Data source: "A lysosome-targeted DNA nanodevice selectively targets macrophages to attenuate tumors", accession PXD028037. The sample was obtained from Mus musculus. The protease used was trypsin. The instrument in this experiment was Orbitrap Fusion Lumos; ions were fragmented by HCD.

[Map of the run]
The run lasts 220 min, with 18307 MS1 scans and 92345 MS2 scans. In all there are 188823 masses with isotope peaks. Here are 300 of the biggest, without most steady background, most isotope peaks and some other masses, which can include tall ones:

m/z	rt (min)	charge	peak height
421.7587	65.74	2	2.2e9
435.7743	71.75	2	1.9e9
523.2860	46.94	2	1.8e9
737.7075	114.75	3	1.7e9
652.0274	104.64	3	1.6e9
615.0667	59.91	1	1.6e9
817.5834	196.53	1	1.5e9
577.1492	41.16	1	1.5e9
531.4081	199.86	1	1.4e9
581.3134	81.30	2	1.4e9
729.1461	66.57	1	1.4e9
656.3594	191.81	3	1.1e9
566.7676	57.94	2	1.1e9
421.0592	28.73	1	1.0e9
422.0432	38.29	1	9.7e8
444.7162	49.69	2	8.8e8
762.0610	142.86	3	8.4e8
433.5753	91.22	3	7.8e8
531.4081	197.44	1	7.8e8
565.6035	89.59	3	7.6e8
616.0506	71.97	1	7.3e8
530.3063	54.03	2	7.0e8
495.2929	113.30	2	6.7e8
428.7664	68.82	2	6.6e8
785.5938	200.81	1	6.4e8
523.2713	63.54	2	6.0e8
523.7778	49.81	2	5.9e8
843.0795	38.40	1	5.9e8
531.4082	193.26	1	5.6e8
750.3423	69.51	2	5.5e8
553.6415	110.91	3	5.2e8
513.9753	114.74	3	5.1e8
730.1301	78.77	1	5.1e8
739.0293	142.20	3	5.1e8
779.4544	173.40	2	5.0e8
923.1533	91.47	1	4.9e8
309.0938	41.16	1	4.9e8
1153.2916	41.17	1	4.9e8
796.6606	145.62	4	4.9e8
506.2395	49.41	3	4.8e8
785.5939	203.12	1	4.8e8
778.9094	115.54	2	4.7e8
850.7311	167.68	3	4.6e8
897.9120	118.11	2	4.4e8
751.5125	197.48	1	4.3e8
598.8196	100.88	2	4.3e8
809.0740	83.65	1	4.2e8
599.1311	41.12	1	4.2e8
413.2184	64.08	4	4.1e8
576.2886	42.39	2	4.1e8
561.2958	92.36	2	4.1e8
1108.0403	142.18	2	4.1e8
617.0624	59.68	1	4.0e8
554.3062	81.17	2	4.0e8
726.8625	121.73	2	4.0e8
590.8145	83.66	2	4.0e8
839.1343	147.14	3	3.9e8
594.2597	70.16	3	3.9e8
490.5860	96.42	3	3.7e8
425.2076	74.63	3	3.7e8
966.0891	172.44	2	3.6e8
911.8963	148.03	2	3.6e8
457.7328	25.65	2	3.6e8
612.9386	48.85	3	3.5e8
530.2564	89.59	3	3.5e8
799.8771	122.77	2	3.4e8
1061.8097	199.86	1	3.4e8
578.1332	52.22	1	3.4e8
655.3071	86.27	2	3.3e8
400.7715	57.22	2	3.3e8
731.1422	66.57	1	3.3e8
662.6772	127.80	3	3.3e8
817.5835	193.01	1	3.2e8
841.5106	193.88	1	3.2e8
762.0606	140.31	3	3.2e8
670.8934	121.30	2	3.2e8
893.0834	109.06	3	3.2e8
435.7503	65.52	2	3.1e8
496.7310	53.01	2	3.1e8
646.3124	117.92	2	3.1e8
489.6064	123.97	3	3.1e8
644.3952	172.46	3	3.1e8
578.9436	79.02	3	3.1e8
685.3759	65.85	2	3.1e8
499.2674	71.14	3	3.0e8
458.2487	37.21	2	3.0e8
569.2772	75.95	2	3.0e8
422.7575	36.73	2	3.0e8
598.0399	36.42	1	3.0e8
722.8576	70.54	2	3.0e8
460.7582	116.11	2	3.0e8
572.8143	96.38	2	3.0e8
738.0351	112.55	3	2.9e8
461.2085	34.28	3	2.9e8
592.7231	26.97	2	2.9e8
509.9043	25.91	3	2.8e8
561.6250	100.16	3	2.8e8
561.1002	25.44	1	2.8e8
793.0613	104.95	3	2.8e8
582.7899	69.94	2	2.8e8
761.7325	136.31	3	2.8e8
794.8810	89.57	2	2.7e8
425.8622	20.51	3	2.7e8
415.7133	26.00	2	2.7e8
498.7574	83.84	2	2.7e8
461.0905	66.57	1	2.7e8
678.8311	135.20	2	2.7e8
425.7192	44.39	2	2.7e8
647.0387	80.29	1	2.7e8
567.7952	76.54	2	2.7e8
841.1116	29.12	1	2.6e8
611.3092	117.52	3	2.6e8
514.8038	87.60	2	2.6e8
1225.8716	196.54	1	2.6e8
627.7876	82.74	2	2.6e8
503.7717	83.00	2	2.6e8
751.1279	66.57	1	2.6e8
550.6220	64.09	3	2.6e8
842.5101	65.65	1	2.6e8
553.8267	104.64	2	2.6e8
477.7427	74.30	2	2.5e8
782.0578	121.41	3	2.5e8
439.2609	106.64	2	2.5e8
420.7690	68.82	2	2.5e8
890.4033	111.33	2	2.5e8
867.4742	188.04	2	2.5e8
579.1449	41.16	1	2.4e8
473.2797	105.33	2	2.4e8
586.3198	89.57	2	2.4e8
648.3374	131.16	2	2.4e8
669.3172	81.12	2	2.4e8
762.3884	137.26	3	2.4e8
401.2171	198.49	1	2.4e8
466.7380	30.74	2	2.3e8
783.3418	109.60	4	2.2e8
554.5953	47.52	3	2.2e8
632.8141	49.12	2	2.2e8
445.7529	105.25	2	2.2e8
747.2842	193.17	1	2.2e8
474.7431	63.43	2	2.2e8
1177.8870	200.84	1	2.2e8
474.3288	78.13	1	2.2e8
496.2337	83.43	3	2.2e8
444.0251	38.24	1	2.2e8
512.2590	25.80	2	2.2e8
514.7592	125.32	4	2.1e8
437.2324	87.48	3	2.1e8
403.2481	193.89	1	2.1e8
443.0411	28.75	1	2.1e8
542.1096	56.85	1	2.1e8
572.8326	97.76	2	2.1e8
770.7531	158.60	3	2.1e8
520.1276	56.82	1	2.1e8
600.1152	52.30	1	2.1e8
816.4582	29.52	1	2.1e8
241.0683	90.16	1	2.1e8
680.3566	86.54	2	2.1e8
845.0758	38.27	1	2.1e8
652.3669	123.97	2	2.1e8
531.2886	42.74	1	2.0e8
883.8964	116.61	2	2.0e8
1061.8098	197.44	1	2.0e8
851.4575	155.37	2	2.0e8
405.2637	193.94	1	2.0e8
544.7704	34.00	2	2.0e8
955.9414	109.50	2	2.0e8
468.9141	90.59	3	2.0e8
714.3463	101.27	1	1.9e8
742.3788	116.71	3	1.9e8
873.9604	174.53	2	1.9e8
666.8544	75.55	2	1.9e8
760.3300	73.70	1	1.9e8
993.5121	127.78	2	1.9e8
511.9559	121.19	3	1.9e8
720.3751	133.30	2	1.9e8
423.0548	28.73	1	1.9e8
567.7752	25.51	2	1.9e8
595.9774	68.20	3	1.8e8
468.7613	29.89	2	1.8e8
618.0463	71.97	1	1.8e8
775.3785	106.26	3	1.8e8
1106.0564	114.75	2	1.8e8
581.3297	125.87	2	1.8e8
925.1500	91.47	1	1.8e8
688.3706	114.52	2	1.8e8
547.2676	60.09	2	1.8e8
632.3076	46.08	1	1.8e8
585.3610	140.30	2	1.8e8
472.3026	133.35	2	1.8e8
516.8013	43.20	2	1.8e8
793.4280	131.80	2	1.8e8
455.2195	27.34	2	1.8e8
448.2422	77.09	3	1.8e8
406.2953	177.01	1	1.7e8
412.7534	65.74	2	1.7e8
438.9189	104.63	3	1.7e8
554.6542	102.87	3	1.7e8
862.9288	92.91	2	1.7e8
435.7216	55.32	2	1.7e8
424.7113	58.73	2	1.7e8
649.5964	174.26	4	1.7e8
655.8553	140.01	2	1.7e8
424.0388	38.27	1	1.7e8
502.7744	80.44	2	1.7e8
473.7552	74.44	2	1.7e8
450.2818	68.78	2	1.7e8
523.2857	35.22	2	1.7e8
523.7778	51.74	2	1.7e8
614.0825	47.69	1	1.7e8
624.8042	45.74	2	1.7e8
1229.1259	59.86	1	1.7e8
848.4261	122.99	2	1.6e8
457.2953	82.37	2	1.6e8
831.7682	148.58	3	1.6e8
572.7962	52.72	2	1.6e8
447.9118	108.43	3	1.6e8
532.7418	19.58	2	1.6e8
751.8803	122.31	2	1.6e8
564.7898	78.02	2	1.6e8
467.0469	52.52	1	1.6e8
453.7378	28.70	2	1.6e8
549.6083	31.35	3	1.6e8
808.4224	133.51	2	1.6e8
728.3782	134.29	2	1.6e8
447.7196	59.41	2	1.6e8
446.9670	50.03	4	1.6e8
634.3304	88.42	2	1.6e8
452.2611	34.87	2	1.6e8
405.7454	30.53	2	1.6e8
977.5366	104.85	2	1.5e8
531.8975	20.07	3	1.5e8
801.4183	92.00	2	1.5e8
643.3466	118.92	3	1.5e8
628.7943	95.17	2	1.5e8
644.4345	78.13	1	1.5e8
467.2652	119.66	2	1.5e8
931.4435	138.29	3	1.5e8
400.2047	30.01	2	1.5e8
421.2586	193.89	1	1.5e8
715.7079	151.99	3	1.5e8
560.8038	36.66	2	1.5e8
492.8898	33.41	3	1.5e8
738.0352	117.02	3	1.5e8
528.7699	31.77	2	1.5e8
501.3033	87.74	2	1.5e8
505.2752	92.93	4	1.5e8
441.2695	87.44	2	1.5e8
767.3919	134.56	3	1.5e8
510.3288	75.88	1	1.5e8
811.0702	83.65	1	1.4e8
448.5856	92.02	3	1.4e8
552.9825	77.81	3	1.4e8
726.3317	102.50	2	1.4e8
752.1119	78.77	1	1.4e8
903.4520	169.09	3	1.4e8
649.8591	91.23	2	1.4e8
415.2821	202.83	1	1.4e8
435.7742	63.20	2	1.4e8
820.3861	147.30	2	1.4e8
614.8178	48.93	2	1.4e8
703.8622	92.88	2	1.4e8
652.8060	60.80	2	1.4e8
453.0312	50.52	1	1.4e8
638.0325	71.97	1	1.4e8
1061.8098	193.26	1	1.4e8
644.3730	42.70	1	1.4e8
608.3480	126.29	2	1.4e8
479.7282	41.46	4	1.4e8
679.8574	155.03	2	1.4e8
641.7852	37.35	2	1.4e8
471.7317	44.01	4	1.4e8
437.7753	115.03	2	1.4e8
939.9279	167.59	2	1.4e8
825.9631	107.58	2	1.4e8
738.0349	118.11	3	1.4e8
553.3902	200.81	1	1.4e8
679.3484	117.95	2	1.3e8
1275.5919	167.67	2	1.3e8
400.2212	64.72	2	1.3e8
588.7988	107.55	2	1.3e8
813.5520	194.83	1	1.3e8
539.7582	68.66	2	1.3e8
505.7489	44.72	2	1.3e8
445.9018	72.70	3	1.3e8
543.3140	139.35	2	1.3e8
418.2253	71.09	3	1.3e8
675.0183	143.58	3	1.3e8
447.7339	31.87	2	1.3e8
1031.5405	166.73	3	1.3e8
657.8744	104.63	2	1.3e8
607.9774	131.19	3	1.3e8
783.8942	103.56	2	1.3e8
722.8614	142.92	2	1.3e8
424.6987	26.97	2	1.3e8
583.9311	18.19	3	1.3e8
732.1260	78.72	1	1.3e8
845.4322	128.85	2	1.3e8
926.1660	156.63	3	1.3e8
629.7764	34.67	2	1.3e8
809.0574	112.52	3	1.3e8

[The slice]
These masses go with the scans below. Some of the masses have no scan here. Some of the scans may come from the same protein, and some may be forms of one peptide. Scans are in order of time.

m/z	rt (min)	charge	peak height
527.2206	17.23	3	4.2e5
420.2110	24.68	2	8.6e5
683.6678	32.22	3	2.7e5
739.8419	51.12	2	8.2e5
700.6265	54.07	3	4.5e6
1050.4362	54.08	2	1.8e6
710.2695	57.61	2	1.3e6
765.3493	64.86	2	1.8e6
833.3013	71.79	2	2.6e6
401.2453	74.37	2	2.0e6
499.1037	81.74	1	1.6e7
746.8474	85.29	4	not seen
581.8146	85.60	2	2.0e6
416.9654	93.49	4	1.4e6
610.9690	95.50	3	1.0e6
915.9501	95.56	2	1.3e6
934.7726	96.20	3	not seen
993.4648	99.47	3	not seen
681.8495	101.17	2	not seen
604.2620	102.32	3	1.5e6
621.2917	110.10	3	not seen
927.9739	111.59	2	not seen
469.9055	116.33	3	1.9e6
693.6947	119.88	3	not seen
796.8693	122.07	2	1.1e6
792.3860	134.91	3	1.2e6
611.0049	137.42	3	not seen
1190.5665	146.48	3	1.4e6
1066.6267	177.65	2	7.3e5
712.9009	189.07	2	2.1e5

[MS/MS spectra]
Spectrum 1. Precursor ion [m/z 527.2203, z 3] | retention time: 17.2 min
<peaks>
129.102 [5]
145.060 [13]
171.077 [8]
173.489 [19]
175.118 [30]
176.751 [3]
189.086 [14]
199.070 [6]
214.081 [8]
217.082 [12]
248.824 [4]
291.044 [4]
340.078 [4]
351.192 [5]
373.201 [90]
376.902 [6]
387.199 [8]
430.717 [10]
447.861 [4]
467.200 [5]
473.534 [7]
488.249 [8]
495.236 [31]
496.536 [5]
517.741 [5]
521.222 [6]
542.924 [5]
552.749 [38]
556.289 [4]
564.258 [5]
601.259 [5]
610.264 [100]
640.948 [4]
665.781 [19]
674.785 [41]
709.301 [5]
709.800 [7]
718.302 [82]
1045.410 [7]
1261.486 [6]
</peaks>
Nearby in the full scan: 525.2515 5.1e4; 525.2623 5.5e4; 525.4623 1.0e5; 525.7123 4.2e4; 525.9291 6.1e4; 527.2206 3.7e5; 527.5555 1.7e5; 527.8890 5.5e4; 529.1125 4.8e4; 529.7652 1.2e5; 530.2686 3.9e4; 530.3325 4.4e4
Assignment: GSSEDDEDTRTPDR, probability 0.99
Ions assigned: 145.06 -> b2, 175.12 -> y1, 189.09 -> int. SE-CO, 199.07 -> int. SE-H2O, 214.08 -> b3-H2O, 217.08 -> int. SE, 373.20 -> y6++, 387.20 -> y3, 430.72 -> y7++, 488.25 -> y4, 495.24 -> y8++, 521.22 -> precursor-H2O+++, 552.75 -> y9++, 601.26 -> y10-H2O++, 610.26 -> y10++, 665.78 -> y11-H2O++, 674.79 -> y11++, 709.30 -> y12-H2O++, 709.80 -> y12-H2O++ iso1, 718.30 -> y12++

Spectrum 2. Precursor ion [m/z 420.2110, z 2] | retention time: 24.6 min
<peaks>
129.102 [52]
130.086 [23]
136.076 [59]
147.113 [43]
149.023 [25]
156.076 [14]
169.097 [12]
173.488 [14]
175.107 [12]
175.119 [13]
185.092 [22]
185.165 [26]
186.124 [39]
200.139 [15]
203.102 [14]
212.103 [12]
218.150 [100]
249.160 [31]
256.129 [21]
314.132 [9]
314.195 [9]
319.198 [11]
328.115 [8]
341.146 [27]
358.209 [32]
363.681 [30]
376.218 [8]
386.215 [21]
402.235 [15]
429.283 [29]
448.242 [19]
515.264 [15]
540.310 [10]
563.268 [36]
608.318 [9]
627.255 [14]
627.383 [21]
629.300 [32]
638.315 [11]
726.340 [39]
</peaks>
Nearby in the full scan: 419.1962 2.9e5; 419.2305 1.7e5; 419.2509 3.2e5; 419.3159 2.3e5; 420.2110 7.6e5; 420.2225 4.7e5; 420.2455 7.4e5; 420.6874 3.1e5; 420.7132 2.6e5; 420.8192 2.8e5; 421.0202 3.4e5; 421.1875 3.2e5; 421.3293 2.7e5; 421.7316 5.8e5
Assignment: LYDTEAK, probability 0.99
Ions assigned: 129.10 -> y1-H2O, 130.09 -> y1-NH3, 136.08 -> Y immonium, 147.11 -> y1, 200.14 -> y2-H2O, 218.15 -> y2, 249.16 -> a2, 448.24 -> y4, 563.27 -> y5, 726.34 -> y6

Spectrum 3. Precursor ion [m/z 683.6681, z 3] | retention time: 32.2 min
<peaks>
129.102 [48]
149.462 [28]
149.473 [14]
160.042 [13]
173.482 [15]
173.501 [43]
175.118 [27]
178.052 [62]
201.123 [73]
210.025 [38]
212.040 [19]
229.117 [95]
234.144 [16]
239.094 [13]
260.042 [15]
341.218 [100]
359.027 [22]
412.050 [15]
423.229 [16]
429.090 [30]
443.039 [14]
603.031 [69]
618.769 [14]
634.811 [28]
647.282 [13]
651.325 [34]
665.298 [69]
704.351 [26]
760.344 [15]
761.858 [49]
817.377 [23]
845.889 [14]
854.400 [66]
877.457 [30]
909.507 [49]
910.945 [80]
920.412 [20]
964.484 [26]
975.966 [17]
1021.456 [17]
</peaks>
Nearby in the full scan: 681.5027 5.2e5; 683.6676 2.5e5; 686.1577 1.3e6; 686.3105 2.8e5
Assignment: VELGQN(+0.98)GEEKSPSGASHPPK, probability 0.90
Ions assigned: 129.10 -> y1-H2O, 201.12 -> a2, 229.12 -> b2, 341.22 -> y3, 704.35 -> y14++, 761.86 -> y15++, 817.38 -> y16-NH3++, 845.89 -> b17-H2O++, 854.40 -> y17++, 877.46 -> y9, 910.95 -> y18++, 964.48 -> y10

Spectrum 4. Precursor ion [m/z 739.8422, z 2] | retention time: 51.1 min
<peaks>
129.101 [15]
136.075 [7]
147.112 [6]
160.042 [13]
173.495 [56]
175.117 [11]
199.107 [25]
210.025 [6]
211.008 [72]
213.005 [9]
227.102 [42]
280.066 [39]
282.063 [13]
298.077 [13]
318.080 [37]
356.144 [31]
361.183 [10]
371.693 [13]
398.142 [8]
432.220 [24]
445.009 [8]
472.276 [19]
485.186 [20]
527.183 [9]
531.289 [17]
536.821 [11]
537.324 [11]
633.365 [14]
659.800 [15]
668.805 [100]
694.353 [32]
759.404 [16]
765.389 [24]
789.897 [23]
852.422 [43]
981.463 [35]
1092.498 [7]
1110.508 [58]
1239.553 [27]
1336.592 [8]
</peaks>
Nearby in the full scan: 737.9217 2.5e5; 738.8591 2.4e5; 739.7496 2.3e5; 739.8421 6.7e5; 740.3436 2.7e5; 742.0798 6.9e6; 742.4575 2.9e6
Assignment: AAPEEESAYVAGER, probability 0.99
Ions assigned: 136.08 -> Y immonium, 175.12 -> y1, 199.11 -> int. PE-CO, 227.10 -> int. PE, 356.14 -> int. PEE, 361.18 -> y3, 432.22 -> y4, 485.19 -> int. PEEE, 531.29 -> y5, 659.80 -> y12-H2O++, 668.81 -> y12++, 694.35 -> y6, 765.39 -> y7, 852.42 -> y8, 981.46 -> y9, 1092.50 -> y10-H2O, 1110.51 -> y10, 1239.55 -> y11, 1336.59 -> y12

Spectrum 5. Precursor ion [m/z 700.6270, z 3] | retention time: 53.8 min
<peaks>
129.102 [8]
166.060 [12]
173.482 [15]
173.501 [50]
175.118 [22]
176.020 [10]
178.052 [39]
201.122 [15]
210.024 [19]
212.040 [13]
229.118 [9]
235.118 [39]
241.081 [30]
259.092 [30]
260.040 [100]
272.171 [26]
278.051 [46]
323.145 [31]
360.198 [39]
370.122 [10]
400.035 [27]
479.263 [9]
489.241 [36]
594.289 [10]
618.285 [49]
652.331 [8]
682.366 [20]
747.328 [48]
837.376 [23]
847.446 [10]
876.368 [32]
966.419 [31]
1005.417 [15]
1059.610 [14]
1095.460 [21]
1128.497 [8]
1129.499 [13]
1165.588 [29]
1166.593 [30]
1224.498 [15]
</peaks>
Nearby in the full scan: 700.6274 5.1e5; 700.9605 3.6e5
Assignment: DLIHDQDEEEEEEEGQR, probability 0.99
Ions assigned: 175.12 -> y1, 201.12 -> a2, 229.12 -> b2, 360.20 -> y3, 479.26 -> b4, 489.24 -> y4, 594.29 -> b5, 618.29 -> y5, 747.33 -> y6, 837.38 -> b7, 876.37 -> y7, 966.42 -> b8, 1005.42 -> y8, 1095.46 -> b9, 1224.50 -> b10

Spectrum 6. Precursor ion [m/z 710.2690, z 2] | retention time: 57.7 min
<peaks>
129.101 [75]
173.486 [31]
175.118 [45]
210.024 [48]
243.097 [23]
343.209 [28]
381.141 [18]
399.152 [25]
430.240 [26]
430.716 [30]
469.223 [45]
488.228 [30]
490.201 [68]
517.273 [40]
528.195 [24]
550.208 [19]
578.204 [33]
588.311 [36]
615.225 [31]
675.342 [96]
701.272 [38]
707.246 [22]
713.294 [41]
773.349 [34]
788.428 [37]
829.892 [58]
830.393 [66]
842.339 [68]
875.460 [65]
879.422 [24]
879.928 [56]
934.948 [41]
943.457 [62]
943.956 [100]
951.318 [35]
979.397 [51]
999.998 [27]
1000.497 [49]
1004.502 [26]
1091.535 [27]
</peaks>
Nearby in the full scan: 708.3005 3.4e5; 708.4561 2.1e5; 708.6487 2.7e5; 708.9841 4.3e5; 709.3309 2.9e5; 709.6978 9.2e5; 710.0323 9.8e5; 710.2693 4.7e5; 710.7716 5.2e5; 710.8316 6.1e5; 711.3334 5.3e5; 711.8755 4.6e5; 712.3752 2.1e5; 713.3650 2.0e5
Assignment: C(+39.99)PAEHEEDMYR, probability 0.70
Ions assigned: 175.12 -> y1, 469.22 -> y3, 490.20 -> y7++, 550.21 -> a5, 578.20 -> b5, 707.25 -> b6, 713.29 -> y5, 842.34 -> y6, 951.32 -> b8, 979.40 -> y7

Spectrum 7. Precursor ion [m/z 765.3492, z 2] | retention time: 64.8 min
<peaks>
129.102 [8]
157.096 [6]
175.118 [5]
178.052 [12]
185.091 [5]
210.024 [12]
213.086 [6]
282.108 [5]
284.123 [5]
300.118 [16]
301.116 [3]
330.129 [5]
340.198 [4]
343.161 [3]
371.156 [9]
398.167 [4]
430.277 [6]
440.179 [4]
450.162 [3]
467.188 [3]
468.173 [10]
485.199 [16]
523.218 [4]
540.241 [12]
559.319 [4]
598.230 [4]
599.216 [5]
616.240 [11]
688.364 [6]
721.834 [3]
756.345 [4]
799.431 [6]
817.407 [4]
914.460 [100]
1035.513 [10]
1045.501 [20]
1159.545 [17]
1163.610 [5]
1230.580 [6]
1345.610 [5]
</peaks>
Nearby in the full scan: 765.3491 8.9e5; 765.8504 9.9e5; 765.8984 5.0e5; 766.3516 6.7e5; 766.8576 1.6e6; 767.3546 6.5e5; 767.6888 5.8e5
Assignment: SPDANMPEEEGVVR, probability 0.99
Ions assigned: 157.10 -> a2, 175.12 -> y1, 185.09 -> b2, 213.09 -> int. PD, 282.11 -> b3-H2O, 284.12 -> int. PDA, 300.12 -> b3, 301.12 -> int. DAN, 343.16 -> a4, 371.16 -> b4, 398.17 -> int. PDAN, 430.28 -> y4, 467.19 -> b5-H2O, 468.17 -> b5-NH3, 485.20 -> b5, 559.32 -> y5, 598.23 -> b6-H2O, 599.22 -> b6-NH3, 616.24 -> b6, 688.36 -> y6, 721.83 -> y13++, 756.35 -> precursor-H2O++, 817.41 -> y7, 914.46 -> y8, 1045.50 -> y9, 1159.55 -> y10, 1230.58 -> y11, 1345.61 -> y12

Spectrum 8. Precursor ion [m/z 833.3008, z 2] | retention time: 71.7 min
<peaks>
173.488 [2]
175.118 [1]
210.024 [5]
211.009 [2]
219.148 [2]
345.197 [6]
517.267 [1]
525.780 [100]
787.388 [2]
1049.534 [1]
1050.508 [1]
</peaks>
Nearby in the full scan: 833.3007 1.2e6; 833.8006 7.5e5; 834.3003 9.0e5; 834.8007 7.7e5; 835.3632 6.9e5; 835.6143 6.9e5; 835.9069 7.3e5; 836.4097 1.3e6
Assignment: not identified

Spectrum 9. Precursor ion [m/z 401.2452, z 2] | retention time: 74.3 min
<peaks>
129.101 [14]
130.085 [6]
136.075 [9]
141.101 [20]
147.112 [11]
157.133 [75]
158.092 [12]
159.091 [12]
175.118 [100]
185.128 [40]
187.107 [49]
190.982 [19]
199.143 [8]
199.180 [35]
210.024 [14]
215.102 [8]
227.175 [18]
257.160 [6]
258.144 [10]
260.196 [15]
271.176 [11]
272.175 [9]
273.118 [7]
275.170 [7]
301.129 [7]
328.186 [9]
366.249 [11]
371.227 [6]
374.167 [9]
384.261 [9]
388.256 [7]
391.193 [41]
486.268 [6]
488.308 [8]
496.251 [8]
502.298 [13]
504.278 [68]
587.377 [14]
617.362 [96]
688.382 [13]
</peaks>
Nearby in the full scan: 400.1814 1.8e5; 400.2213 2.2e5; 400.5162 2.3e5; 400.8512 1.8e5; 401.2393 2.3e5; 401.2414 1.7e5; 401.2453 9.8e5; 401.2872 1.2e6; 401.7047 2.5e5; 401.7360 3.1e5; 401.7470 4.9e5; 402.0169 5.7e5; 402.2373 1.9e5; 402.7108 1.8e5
Assignment: ALLLTDR, probability 0.95
Ions assigned: 157.13 -> a2, 158.09 -> y1-NH3, 175.12 -> y1, 185.13 -> b2, 199.18 -> int. LL-CO, 227.18 -> int. LL, 273.12 -> y2-NH3, 374.17 -> y3-NH3, 391.19 -> y3, 486.27 -> y4-H2O, 504.28 -> y4, 617.36 -> y5

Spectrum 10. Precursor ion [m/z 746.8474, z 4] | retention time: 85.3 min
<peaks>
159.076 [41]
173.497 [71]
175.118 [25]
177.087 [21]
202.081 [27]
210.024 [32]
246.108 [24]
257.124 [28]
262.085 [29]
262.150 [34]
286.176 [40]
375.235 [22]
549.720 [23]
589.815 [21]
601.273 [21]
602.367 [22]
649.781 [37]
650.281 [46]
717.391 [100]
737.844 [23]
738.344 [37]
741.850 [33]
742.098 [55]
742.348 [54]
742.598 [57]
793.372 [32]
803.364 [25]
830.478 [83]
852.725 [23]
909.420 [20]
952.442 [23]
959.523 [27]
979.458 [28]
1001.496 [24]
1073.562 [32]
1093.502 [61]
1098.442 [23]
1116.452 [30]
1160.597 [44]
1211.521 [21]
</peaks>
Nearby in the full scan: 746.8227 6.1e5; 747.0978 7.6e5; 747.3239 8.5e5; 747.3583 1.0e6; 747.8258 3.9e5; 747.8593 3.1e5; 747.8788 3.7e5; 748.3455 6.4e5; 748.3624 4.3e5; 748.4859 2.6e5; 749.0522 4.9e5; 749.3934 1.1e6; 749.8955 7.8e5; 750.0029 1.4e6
Assignment: QGAGLNMGVHNALDSDEKSHQGVMEAMR as its M+2 isotope, probability 0.30
Ions assigned: 175.12 -> y1, 257.12 -> b3, 741.85 -> precursor-H2O++++, 742.10 -> precursor-NH3++++, 742.35 -> precursor-NH3++++ iso1, 742.60 -> precursor-NH3++++ iso2, 793.37 -> y7, 852.73 -> y23+++, 909.42 -> y25+++, 952.44 -> y17++

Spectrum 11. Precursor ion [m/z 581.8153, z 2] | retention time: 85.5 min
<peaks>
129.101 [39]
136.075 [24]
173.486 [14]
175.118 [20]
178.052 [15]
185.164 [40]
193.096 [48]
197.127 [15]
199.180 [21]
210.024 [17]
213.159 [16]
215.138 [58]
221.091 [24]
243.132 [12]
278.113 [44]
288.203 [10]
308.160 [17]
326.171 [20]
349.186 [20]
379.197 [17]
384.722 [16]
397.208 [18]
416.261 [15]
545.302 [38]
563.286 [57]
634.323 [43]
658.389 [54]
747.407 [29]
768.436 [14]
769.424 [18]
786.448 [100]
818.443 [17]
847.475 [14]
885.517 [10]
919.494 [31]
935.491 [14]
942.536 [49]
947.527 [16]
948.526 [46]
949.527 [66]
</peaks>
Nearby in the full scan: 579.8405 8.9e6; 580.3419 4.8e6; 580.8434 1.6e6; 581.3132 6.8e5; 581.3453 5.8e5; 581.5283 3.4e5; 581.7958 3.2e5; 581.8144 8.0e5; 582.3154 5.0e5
Assignment: GYGVQIEQIR, probability 0.99
Ions assigned: 136.08 -> Y immonium, 175.12 -> y1, 193.10 -> a2, 221.09 -> b2, 278.11 -> b3, 288.20 -> y2, 384.72 -> y6-H2O++, 416.26 -> y3, 545.30 -> y4, 658.39 -> y5, 768.44 -> y6-H2O, 769.42 -> y6-NH3, 786.45 -> y6, 885.52 -> y7, 942.54 -> y8
Likely interfering peptide: EITALAPSTMK (2+), giving 243.13 -> b2, 563.29 -> y5, 634.32 -> y6, 747.41 -> y7, 818.44 -> y8, 919.49 -> y9

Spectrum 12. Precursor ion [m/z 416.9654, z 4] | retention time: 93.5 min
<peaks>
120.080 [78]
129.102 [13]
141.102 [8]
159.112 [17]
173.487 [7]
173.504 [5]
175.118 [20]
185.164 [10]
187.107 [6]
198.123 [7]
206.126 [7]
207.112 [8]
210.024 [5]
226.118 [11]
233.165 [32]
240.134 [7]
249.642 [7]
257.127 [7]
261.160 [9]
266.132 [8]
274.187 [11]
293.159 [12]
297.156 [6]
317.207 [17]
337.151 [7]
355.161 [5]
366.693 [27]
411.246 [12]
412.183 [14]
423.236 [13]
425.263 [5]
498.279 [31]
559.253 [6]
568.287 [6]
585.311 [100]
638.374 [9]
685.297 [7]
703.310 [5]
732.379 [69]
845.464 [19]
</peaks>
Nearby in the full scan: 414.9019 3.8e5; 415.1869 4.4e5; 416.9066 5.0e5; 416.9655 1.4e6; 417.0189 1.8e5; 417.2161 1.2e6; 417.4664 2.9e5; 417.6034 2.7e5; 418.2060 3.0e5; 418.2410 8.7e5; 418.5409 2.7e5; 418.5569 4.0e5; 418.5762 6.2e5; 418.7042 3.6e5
Assignment: EKDGFGSVLFSSHVR, probability 0.99
Ions assigned: 120.08 -> F immonium, 159.11 -> int. SV-CO, 175.12 -> y1, 187.11 -> int. SV, 206.13 -> y3++, 233.17 -> int. LF-CO, 240.13 -> b2-H2O, 249.64 -> y4++, 261.16 -> int. LF, 274.19 -> y2, 293.16 -> y5++, 355.16 -> b3-H2O, 366.69 -> y6++, 411.25 -> y3, 412.18 -> b4-H2O, 423.24 -> y7++, 498.28 -> y4, 559.25 -> b5-H2O, 568.29 -> y5-NH3, 585.31 -> y5, 703.31 -> b7-H2O, 732.38 -> y6, 845.46 -> y7

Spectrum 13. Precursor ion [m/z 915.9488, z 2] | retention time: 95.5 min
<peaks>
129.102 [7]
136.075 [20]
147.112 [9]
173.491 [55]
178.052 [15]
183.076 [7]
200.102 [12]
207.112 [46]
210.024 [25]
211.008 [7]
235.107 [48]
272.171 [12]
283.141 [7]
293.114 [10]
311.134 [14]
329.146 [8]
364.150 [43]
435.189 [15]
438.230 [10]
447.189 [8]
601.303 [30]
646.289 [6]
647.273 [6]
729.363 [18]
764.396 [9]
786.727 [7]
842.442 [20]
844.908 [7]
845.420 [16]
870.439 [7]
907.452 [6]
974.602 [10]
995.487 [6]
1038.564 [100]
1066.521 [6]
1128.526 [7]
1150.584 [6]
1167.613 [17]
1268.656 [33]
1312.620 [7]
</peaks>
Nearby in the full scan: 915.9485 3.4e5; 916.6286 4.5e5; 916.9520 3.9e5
Assignment: AYEAQTEPVLQYYQK, probability 0.99
Ions assigned: 129.10 -> y1-H2O, 136.08 -> Y immonium, 147.11 -> y1, 200.10 -> int. AQ, 207.11 -> a2, 235.11 -> b2, 293.11 -> int. YE, 311.13 -> int. EAQ-H2O, 329.15 -> int. EAQ, 364.15 -> b3, 435.19 -> b4, 438.23 -> y3, 601.30 -> y4, 646.29 -> b6-H2O, 647.27 -> b6-NH3, 729.36 -> y5, 764.40 -> int. PVLQYY, 842.44 -> y6, 907.45 -> precursor-NH3++, 1038.56 -> y8, 1150.58 -> y9-NH3, 1167.61 -> y9, 1268.66 -> y10

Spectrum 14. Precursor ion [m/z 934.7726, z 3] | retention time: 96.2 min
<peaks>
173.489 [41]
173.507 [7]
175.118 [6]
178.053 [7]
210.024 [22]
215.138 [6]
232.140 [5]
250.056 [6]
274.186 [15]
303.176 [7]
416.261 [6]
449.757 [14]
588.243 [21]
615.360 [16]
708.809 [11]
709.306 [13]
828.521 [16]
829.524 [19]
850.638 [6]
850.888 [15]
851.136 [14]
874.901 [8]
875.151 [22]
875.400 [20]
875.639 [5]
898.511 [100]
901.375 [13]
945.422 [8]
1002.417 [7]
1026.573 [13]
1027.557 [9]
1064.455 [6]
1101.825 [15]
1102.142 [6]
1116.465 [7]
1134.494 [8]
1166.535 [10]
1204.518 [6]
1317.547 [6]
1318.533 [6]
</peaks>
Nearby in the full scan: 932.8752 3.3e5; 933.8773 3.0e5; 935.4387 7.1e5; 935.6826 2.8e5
Assignment: (+42.01)-MEERPSETNSNVDSSAQPSVAQLAGR, probability 0.99
Ions assigned: 175.12 -> y1, 232.14 -> y2, 303.18 -> y3, 416.26 -> y4, 449.76 -> y9++, 588.24 -> b4, 615.36 -> y6, 708.81 -> b12++, 709.31 -> b12++ iso1, 898.51 -> y9, 901.38 -> b7, 1002.42 -> b8, 1026.57 -> y10, 1116.47 -> b9, 1317.55 -> b11

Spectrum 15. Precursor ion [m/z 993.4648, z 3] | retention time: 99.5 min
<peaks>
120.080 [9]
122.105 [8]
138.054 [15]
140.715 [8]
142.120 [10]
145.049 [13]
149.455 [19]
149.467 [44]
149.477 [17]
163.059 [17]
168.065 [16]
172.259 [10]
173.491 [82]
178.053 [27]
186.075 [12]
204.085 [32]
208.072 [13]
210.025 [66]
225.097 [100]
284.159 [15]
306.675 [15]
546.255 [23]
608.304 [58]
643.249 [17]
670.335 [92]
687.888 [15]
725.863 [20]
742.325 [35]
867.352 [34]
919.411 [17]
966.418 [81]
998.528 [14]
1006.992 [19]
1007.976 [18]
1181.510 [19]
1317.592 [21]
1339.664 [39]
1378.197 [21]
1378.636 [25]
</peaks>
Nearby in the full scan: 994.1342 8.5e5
Assignment: SHPSEAEEVPVSFDQPPEGTHLPSYNK, probability 0.60
Ions assigned: 120.08 -> F immonium, 225.10 -> b2, 284.16 -> int. PVS, 546.26 -> int. PVSFD, 608.30 -> y5, 670.34 -> y12++, 867.35 -> b8, 966.42 -> b9, 1006.99 -> y18++, 1339.66 -> y12, 1378.64 -> b13-H2O

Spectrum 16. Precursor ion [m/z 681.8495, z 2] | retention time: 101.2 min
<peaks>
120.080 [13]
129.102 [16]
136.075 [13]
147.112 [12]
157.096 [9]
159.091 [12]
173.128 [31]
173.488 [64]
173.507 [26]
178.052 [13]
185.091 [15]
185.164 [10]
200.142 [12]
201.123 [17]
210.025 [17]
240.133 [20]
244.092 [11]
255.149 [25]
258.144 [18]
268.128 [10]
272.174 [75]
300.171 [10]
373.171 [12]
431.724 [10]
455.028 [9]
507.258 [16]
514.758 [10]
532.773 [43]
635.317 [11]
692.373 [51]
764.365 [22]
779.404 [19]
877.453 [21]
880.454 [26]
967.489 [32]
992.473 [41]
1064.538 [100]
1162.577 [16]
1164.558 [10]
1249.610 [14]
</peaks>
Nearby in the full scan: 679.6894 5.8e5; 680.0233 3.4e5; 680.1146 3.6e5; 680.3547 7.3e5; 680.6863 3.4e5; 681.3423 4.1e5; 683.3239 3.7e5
Assignment: LSGLDLEQC(+57.02)SLK, probability 0.99
Ions assigned: 129.10 -> y1-H2O, 147.11 -> y1, 173.13 -> a2, 201.12 -> b2, 240.13 -> b3-H2O, 258.14 -> b3, 373.17 -> int. SGLD, 507.26 -> y4, 635.32 -> y5, 764.37 -> y6, 877.45 -> y7, 992.47 -> y8, 1162.58 -> y10, 1249.61 -> y11

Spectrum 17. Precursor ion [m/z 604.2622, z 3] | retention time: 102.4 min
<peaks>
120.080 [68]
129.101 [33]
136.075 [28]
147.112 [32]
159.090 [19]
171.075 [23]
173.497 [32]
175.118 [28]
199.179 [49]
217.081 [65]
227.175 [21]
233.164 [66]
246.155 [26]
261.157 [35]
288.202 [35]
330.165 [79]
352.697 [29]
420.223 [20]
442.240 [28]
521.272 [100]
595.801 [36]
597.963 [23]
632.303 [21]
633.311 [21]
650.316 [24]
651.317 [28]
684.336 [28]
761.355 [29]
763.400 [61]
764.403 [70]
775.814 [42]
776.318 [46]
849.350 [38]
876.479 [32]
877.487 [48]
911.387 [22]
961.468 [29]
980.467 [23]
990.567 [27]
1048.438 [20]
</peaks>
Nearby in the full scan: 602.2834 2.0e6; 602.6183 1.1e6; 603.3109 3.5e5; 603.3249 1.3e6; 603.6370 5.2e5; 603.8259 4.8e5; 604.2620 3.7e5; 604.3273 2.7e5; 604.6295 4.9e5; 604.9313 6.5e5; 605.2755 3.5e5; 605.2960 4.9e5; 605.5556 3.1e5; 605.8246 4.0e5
Assignment: LFDMQQHEC(+57.02)AMSWK, probability 0.90
Ions assigned: 120.08 -> F immonium, 129.10 -> y1-H2O, 147.11 -> y1, 159.09 -> W immonium, 233.16 -> a2, 261.16 -> b2, 420.22 -> y3, 775.81 -> y12++, 776.32 -> y12++ iso1, 849.35 -> y13++, 911.39 -> y7, 1048.44 -> y8
Likely interfering peptide: TDLLLEPYNK (2+), giving 217.08 -> b2, 330.17 -> b3, 521.27 -> y4, 650.32 -> y5, 763.40 -> y6, 876.48 -> y7

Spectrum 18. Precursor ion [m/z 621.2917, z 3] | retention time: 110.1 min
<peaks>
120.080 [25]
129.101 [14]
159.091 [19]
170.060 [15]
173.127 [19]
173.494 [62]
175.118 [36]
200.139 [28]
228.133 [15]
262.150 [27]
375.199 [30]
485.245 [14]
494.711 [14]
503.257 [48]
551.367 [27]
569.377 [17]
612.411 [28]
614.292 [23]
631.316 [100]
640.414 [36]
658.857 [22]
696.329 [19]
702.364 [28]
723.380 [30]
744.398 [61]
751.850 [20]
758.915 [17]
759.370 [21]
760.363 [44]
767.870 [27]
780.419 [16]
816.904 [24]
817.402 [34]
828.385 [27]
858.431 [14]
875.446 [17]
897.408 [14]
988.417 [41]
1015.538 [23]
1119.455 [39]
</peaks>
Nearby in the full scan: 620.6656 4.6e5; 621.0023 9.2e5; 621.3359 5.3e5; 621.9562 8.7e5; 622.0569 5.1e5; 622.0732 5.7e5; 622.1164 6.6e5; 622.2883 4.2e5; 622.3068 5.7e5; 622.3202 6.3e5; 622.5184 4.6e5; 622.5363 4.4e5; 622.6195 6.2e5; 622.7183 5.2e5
Assignment: WQNFFSGHVVGEPDSR, probability 0.90
Ions assigned: 120.08 -> F immonium, 159.09 -> W immonium, 175.12 -> y1, 262.15 -> y2, 759.37 -> y7, 858.43 -> y8
Likely interfering peptide: DDIQRAEC(+57.02)MLQQAER (3+), giving 375.20 -> y3, 503.26 -> y4, 631.32 -> y5, 744.40 -> y6, 828.39 -> b7, 875.45 -> y7, 988.42 -> b8, 1119.46 -> b9

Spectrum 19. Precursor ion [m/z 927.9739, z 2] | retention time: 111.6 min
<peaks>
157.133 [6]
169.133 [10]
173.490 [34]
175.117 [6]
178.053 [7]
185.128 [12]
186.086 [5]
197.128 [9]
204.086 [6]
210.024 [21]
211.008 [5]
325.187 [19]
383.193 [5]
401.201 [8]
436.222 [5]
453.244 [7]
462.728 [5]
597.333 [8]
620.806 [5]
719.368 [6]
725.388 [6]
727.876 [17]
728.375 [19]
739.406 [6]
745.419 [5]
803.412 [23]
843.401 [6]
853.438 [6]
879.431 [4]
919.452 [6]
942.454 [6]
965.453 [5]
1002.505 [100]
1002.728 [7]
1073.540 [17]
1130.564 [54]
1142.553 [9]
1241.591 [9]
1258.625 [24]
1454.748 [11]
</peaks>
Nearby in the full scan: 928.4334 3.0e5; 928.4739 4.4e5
Assignment: ALTDPVQGAPC(+57.02)SAEALVR, probability 0.90
Ions assigned: 157.13 -> a2, 169.13 -> int. PV-CO, 175.12 -> y1, 185.13 -> b2, 186.09 -> int. QG, 197.13 -> int. PV, 325.19 -> int. PVQ, 383.19 -> b4-H2O, 401.20 -> b4, 453.24 -> int. PVQGA, 597.33 -> b6, 620.81 -> y12-H2O++, 719.37 -> y14-NH3++, 725.39 -> b7, 727.88 -> y14++, 728.38 -> y14++ iso1, 745.42 -> y7, 853.44 -> b9, 919.45 -> precursor-NH3++, 1002.51 -> y9, 1073.54 -> y10, 1130.56 -> y11, 1241.59 -> y12-NH3, 1258.63 -> y12, 1454.75 -> y14

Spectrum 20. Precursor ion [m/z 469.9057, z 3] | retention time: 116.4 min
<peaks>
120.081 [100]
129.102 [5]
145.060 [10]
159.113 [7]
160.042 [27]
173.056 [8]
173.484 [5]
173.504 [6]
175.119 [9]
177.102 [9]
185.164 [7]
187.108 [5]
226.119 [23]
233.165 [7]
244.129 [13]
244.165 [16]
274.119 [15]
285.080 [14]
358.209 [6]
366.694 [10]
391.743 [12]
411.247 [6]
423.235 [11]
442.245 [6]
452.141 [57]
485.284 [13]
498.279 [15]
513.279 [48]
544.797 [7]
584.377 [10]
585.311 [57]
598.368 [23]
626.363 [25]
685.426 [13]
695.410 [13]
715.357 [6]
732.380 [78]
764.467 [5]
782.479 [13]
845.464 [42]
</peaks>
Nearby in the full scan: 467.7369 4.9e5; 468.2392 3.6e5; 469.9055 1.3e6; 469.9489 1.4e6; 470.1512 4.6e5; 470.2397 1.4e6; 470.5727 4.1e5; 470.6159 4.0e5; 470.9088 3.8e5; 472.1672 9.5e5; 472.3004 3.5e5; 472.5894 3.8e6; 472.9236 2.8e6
Relative to scan 12, the neutral mass is about 257.14 Da lighter. Shared peaks include that scan's y1, y3, y4, y5, y6, y6++, y7 and y7++.
Assignment: DGFGSVLFSSHVR, probability 0.99
Ions assigned: 120.08 -> F immonium, 145.06 -> a2, 159.11 -> int. SV-CO, 173.06 -> b2, 175.12 -> y1, 187.11 -> int. SV, 226.12 -> int. GSV-H2O, 244.13 -> int. GSV, 366.69 -> y6++, 411.25 -> y3, 423.24 -> y7++, 498.28 -> y4, 544.80 -> y10++, 585.31 -> y5, 715.36 -> y6-NH3, 732.38 -> y6, 845.46 -> y7

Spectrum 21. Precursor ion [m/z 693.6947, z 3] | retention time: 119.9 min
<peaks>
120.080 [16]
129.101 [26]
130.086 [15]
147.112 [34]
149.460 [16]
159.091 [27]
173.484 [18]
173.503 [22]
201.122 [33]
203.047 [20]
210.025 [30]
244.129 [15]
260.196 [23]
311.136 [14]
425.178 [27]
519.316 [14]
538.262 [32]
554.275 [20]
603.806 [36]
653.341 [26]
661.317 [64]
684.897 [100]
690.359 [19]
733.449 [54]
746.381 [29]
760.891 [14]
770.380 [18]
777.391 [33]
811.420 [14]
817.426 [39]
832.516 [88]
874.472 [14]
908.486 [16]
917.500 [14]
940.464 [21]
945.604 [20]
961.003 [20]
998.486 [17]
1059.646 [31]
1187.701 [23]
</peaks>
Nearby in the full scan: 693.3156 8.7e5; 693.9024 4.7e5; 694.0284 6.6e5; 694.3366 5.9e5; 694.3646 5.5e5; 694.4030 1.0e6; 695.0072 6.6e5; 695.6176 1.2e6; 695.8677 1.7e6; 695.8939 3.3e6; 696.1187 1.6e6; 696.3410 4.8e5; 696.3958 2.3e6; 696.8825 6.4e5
Assignment: ASSSILINEAEPTTNIQIR, carrying a sodium ion in place of a proton (+21.982 Da) at an undetermined site, probability 0.25 or PAVHRSELGASSENVDVIAK, probability 0.15
Ions assigned (top candidate): 760.89 -> y13++, 817.43 -> y14++, 908.49 -> y16-H2O++, 917.50 -> y16++, 961.00 -> y17++

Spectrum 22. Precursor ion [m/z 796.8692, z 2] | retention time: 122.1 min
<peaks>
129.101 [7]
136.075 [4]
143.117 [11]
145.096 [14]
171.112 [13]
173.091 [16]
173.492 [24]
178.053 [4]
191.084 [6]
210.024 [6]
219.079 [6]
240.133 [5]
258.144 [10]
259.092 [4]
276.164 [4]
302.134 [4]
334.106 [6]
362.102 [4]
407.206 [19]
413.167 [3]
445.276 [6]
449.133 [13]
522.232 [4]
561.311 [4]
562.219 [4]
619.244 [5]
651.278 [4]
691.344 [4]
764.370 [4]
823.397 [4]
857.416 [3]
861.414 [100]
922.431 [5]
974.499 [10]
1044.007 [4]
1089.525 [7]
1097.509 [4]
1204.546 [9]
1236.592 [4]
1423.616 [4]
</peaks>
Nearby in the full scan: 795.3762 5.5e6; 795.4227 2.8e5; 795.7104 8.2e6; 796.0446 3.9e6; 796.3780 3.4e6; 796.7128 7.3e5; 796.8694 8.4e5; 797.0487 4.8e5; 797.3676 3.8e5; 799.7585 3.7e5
Assignment: AVSMDDIPIEDTRM, probability 0.99
Ions assigned: 143.12 -> a2, 171.11 -> b2, 191.08 -> int. SM-CO, 219.08 -> int. SM, 240.13 -> b3-H2O, 258.14 -> b3, 334.11 -> int. SMD, 362.10 -> int. MDD, 407.21 -> y3, 449.13 -> int. SMDD, 522.23 -> y4, 619.24 -> b6, 651.28 -> y5, 764.37 -> y6, 861.41 -> y7, 974.50 -> y8, 1089.53 -> y9, 1204.55 -> y10

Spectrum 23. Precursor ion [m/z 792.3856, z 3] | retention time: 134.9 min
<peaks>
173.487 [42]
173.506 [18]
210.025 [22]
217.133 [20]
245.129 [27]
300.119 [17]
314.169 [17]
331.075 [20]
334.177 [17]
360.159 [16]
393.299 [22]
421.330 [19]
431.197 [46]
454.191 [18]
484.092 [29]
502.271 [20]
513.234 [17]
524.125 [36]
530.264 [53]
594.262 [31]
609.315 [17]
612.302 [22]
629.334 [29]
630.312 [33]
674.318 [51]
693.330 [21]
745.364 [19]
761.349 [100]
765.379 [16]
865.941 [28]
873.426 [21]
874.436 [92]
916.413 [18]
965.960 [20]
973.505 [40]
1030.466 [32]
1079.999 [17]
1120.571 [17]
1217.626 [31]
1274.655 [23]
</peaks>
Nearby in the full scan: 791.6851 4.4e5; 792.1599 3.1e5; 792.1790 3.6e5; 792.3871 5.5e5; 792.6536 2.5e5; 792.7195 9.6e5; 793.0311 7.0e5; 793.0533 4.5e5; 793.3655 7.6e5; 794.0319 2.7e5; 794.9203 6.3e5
Assignment: VSESNLPSDATGPFVLSGYSGYK, probability 0.90
Ions assigned: 300.12 -> int. PSD, 609.32 -> y11++, 612.30 -> b6-H2O, 630.31 -> b6, 674.32 -> y6, 761.35 -> y7, 873.43 -> y17++, 874.44 -> y8, 973.51 -> y9, 1120.57 -> y10, 1217.63 -> y11, 1274.66 -> y12

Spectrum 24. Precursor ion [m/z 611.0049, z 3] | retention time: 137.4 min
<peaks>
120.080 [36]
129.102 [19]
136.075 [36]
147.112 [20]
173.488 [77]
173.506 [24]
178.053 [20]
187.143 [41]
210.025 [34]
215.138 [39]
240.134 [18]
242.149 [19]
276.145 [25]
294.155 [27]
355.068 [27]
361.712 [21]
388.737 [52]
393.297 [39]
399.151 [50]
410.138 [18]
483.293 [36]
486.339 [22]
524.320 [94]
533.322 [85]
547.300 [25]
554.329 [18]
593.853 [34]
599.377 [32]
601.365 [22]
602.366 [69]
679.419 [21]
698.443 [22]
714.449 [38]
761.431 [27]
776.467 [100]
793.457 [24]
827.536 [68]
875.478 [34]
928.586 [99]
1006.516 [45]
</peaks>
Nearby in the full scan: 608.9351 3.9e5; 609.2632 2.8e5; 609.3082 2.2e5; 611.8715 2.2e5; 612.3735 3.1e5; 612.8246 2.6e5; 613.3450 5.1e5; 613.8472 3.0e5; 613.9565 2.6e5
Assignment: LQALQPAAMMPPVPAAPK, probability 0.90
Ions assigned: 129.10 -> y1-H2O, 147.11 -> y1, 242.15 -> b2, 388.74 -> y8++, 483.29 -> y5, 554.33 -> b5, 679.42 -> y7, 776.47 -> y8, 793.46 -> b8
Likely interfering peptide: TLMNTIMQLR (2+), giving 215.14 -> b2, 547.30 -> y4, 761.43 -> y6, 875.48 -> y7, 1006.52 -> y8

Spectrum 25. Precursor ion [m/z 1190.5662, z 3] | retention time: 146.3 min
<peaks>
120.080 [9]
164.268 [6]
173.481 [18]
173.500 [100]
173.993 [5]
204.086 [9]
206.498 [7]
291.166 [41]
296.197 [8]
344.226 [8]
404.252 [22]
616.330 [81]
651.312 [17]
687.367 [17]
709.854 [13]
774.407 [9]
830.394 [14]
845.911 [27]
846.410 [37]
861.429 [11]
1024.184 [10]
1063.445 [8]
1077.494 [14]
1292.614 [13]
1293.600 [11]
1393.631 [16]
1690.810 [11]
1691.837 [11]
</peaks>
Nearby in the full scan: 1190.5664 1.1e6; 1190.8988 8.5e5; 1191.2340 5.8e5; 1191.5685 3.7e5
Assignment: ILSLAC(+57.02)SPN(+0.98)GASFVC(+57.02)SAAAPSLTSQTDSSAPDIGSK as its M+1 isotope, probability 0.90
Ions assigned: 120.08 -> F immonium, 291.17 -> y3, 296.20 -> b3-H2O, 404.25 -> y4, 616.33 -> y6, 687.37 -> y7, 774.41 -> y8, 845.91 -> y17++, 846.41 -> y17++ iso1, 861.43 -> y9, 1077.49 -> y11, 1292.61 -> y13, 1393.63 -> y14, 1690.81 -> y17

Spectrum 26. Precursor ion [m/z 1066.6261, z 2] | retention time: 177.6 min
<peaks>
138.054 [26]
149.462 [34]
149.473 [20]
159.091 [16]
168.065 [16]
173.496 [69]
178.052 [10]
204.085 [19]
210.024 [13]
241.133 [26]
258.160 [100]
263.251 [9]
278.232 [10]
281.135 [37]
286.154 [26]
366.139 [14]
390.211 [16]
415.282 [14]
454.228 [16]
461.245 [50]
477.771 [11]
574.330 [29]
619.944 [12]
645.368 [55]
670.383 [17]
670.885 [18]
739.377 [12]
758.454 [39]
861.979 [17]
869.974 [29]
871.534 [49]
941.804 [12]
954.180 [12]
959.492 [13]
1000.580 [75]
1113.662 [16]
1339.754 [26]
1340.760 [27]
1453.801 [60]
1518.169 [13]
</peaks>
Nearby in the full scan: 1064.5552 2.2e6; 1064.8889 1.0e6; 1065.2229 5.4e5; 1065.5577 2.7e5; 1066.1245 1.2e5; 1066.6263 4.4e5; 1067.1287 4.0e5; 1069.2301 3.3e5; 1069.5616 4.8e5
Assignment: VLVLTSC(+57.02)RAFLLSARIPSK as its M+1 isotope, probability 0.60
Ions assigned: 758.45 -> y7, 871.53 -> y8, 1000.58 -> b9, 1113.66 -> y10-H2O

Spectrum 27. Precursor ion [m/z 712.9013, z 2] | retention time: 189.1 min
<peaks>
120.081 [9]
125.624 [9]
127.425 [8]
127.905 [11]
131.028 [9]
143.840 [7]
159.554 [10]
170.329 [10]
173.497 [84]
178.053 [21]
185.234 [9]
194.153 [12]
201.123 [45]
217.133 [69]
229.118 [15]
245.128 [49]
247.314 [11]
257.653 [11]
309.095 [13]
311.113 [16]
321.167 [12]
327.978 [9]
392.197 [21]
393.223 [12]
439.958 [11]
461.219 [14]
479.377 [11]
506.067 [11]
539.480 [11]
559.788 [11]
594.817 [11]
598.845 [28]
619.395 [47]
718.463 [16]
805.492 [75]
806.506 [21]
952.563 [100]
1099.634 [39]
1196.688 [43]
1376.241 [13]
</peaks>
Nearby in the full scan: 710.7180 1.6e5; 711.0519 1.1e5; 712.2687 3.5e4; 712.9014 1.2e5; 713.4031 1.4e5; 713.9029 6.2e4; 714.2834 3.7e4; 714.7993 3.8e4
Assignment: EVPFFSVLLFAR, probability 0.99
Ions assigned: 120.08 -> F immonium, 201.12 -> a2, 217.13 -> int. PF-CO, 229.12 -> b2, 245.13 -> int. PF, 392.20 -> int. PFF, 393.22 -> y3, 598.85 -> y10++, 619.40 -> y5, 718.46 -> y6, 805.49 -> y7, 952.56 -> y8, 1099.63 -> y9, 1196.69 -> y10

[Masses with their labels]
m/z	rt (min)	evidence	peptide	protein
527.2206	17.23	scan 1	GSSEDDEDTRTPDR	Lemd2
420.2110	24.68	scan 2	LYDTEAK	Wdr91
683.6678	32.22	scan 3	VELGQN(+0.98)GEEKSPSGASHPPK	Rcsd1
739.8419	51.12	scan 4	AAPEEESAYVAGER	Nsfl1c
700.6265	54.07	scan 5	DLIHDQDEEEEEEEGQR	Nsfl1c
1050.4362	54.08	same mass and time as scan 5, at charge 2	DLIHDQDEEEEEEEGQR	Nsfl1c
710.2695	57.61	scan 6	C(+39.99)PAEHEEDMYR (uncertain)	Otulin, if the peptide is right
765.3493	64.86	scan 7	SPDANMPEEEGVVR	Rcsd1
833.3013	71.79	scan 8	unassigned	-
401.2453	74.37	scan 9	ALLLTDR	Myo1g
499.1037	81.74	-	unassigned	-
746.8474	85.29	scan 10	QGAGLNMGVHNALDSDEKSHQGVMEAMR as its M+2 isotope (only a guess)	Myo1g, if the peptide is right
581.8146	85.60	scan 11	GYGVQIEQIR	Adam17
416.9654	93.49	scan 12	EKDGFGSVLFSSHVR	Myo1g
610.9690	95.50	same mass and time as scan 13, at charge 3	AYEAQTEPVLQYYQK	Ak3
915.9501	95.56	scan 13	AYEAQTEPVLQYYQK	Ak3
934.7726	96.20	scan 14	(+42.01)-MEERPSETNSNVDSSAQPSVAQLAGR	Rcsd1
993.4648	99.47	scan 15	SHPSEAEEVPVSFDQPPEGTHLPSYNK (uncertain)	Rcsd1, if the peptide is right
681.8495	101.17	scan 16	LSGLDLEQC(+57.02)SLK	Malt1
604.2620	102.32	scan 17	LFDMQQHEC(+57.02)AMSWK	Wdr91
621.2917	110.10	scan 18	WQNFFSGHVVGEPDSR	Adam17
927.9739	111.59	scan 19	ALTDPVQGAPC(+57.02)SAEALVR	Malt1
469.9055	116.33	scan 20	DGFGSVLFSSHVR	Myo1g
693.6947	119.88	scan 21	ASSSILINEAEPTTNIQIR, carrying a sodium ion in place of a proton (+21.982 Da) at an undetermined site (only a guess)	Nsfl1c, if the peptide is right
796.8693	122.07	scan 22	AVSMDDIPIEDTRM	Rcsd1
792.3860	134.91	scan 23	VSESNLPSDATGPFVLSGYSGYK	Wdr91
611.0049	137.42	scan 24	LQALQPAAMMPPVPAAPK	Adam17
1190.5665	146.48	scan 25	ILSLAC(+57.02)SPN(+0.98)GASFVC(+57.02)SAAAPSLTSQTDSSAPDIGSK as its M+1 isotope	Wdr91
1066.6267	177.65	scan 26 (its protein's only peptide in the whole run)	VLVLTSC(+57.02)RAFLLSARIPSK as its M+1 isotope (uncertain)	Carmil1, if the peptide is right (rests on one peptide)
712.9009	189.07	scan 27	EVPFFSVLLFAR	Otulin

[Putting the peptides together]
- Scans 2, 17, 23 and 25: 4 peptides of WD repeat-containing protein 91 (Wdr91, Q7TMQ7). These scans cover residues 478-484, 499-534, 589-602 and 641-663 of its 748 residues.
- Scans 3, 7, 14 and 22: 4 peptides of CapZ-interacting protein (Rcsd1, Q3UZA1). These scans cover residues 1-26, 58-77, 333-346 and 399-412 of its 412 residues. Scan 15 may belong here too.
- Scans 4 and 5: 2 peptides of NSFL1 cofactor p47 (Nsfl1c, Q9CZ44). These scans cover residues 77-93 and 159-172 of its 370 residues. Scan 21 may belong here too.
- Scans 9, 12 and 20: 3 peptides of Unconventional myosin-Ig (Myo1g, Q5SUA5). These scans cover residues 868-882 and 894-900 of its 1024 residues. Scan 10 may belong here too.
- Scans 11, 18 and 24: 3 peptides of Disintegrin and metalloproteinase domain-containing protein 17 (Adam17, Q9Z0F8). These scans cover residues 111-126, 274-283 and 739-756 of its 827 residues.
- Scans 16 and 19: 2 peptides of Mucosa-associated lymphoid tissue lymphoma translocation protein 1 homolog (Malt1, Q2TBA3). These scans cover residues 75-86 and 567-584 of its 832 residues.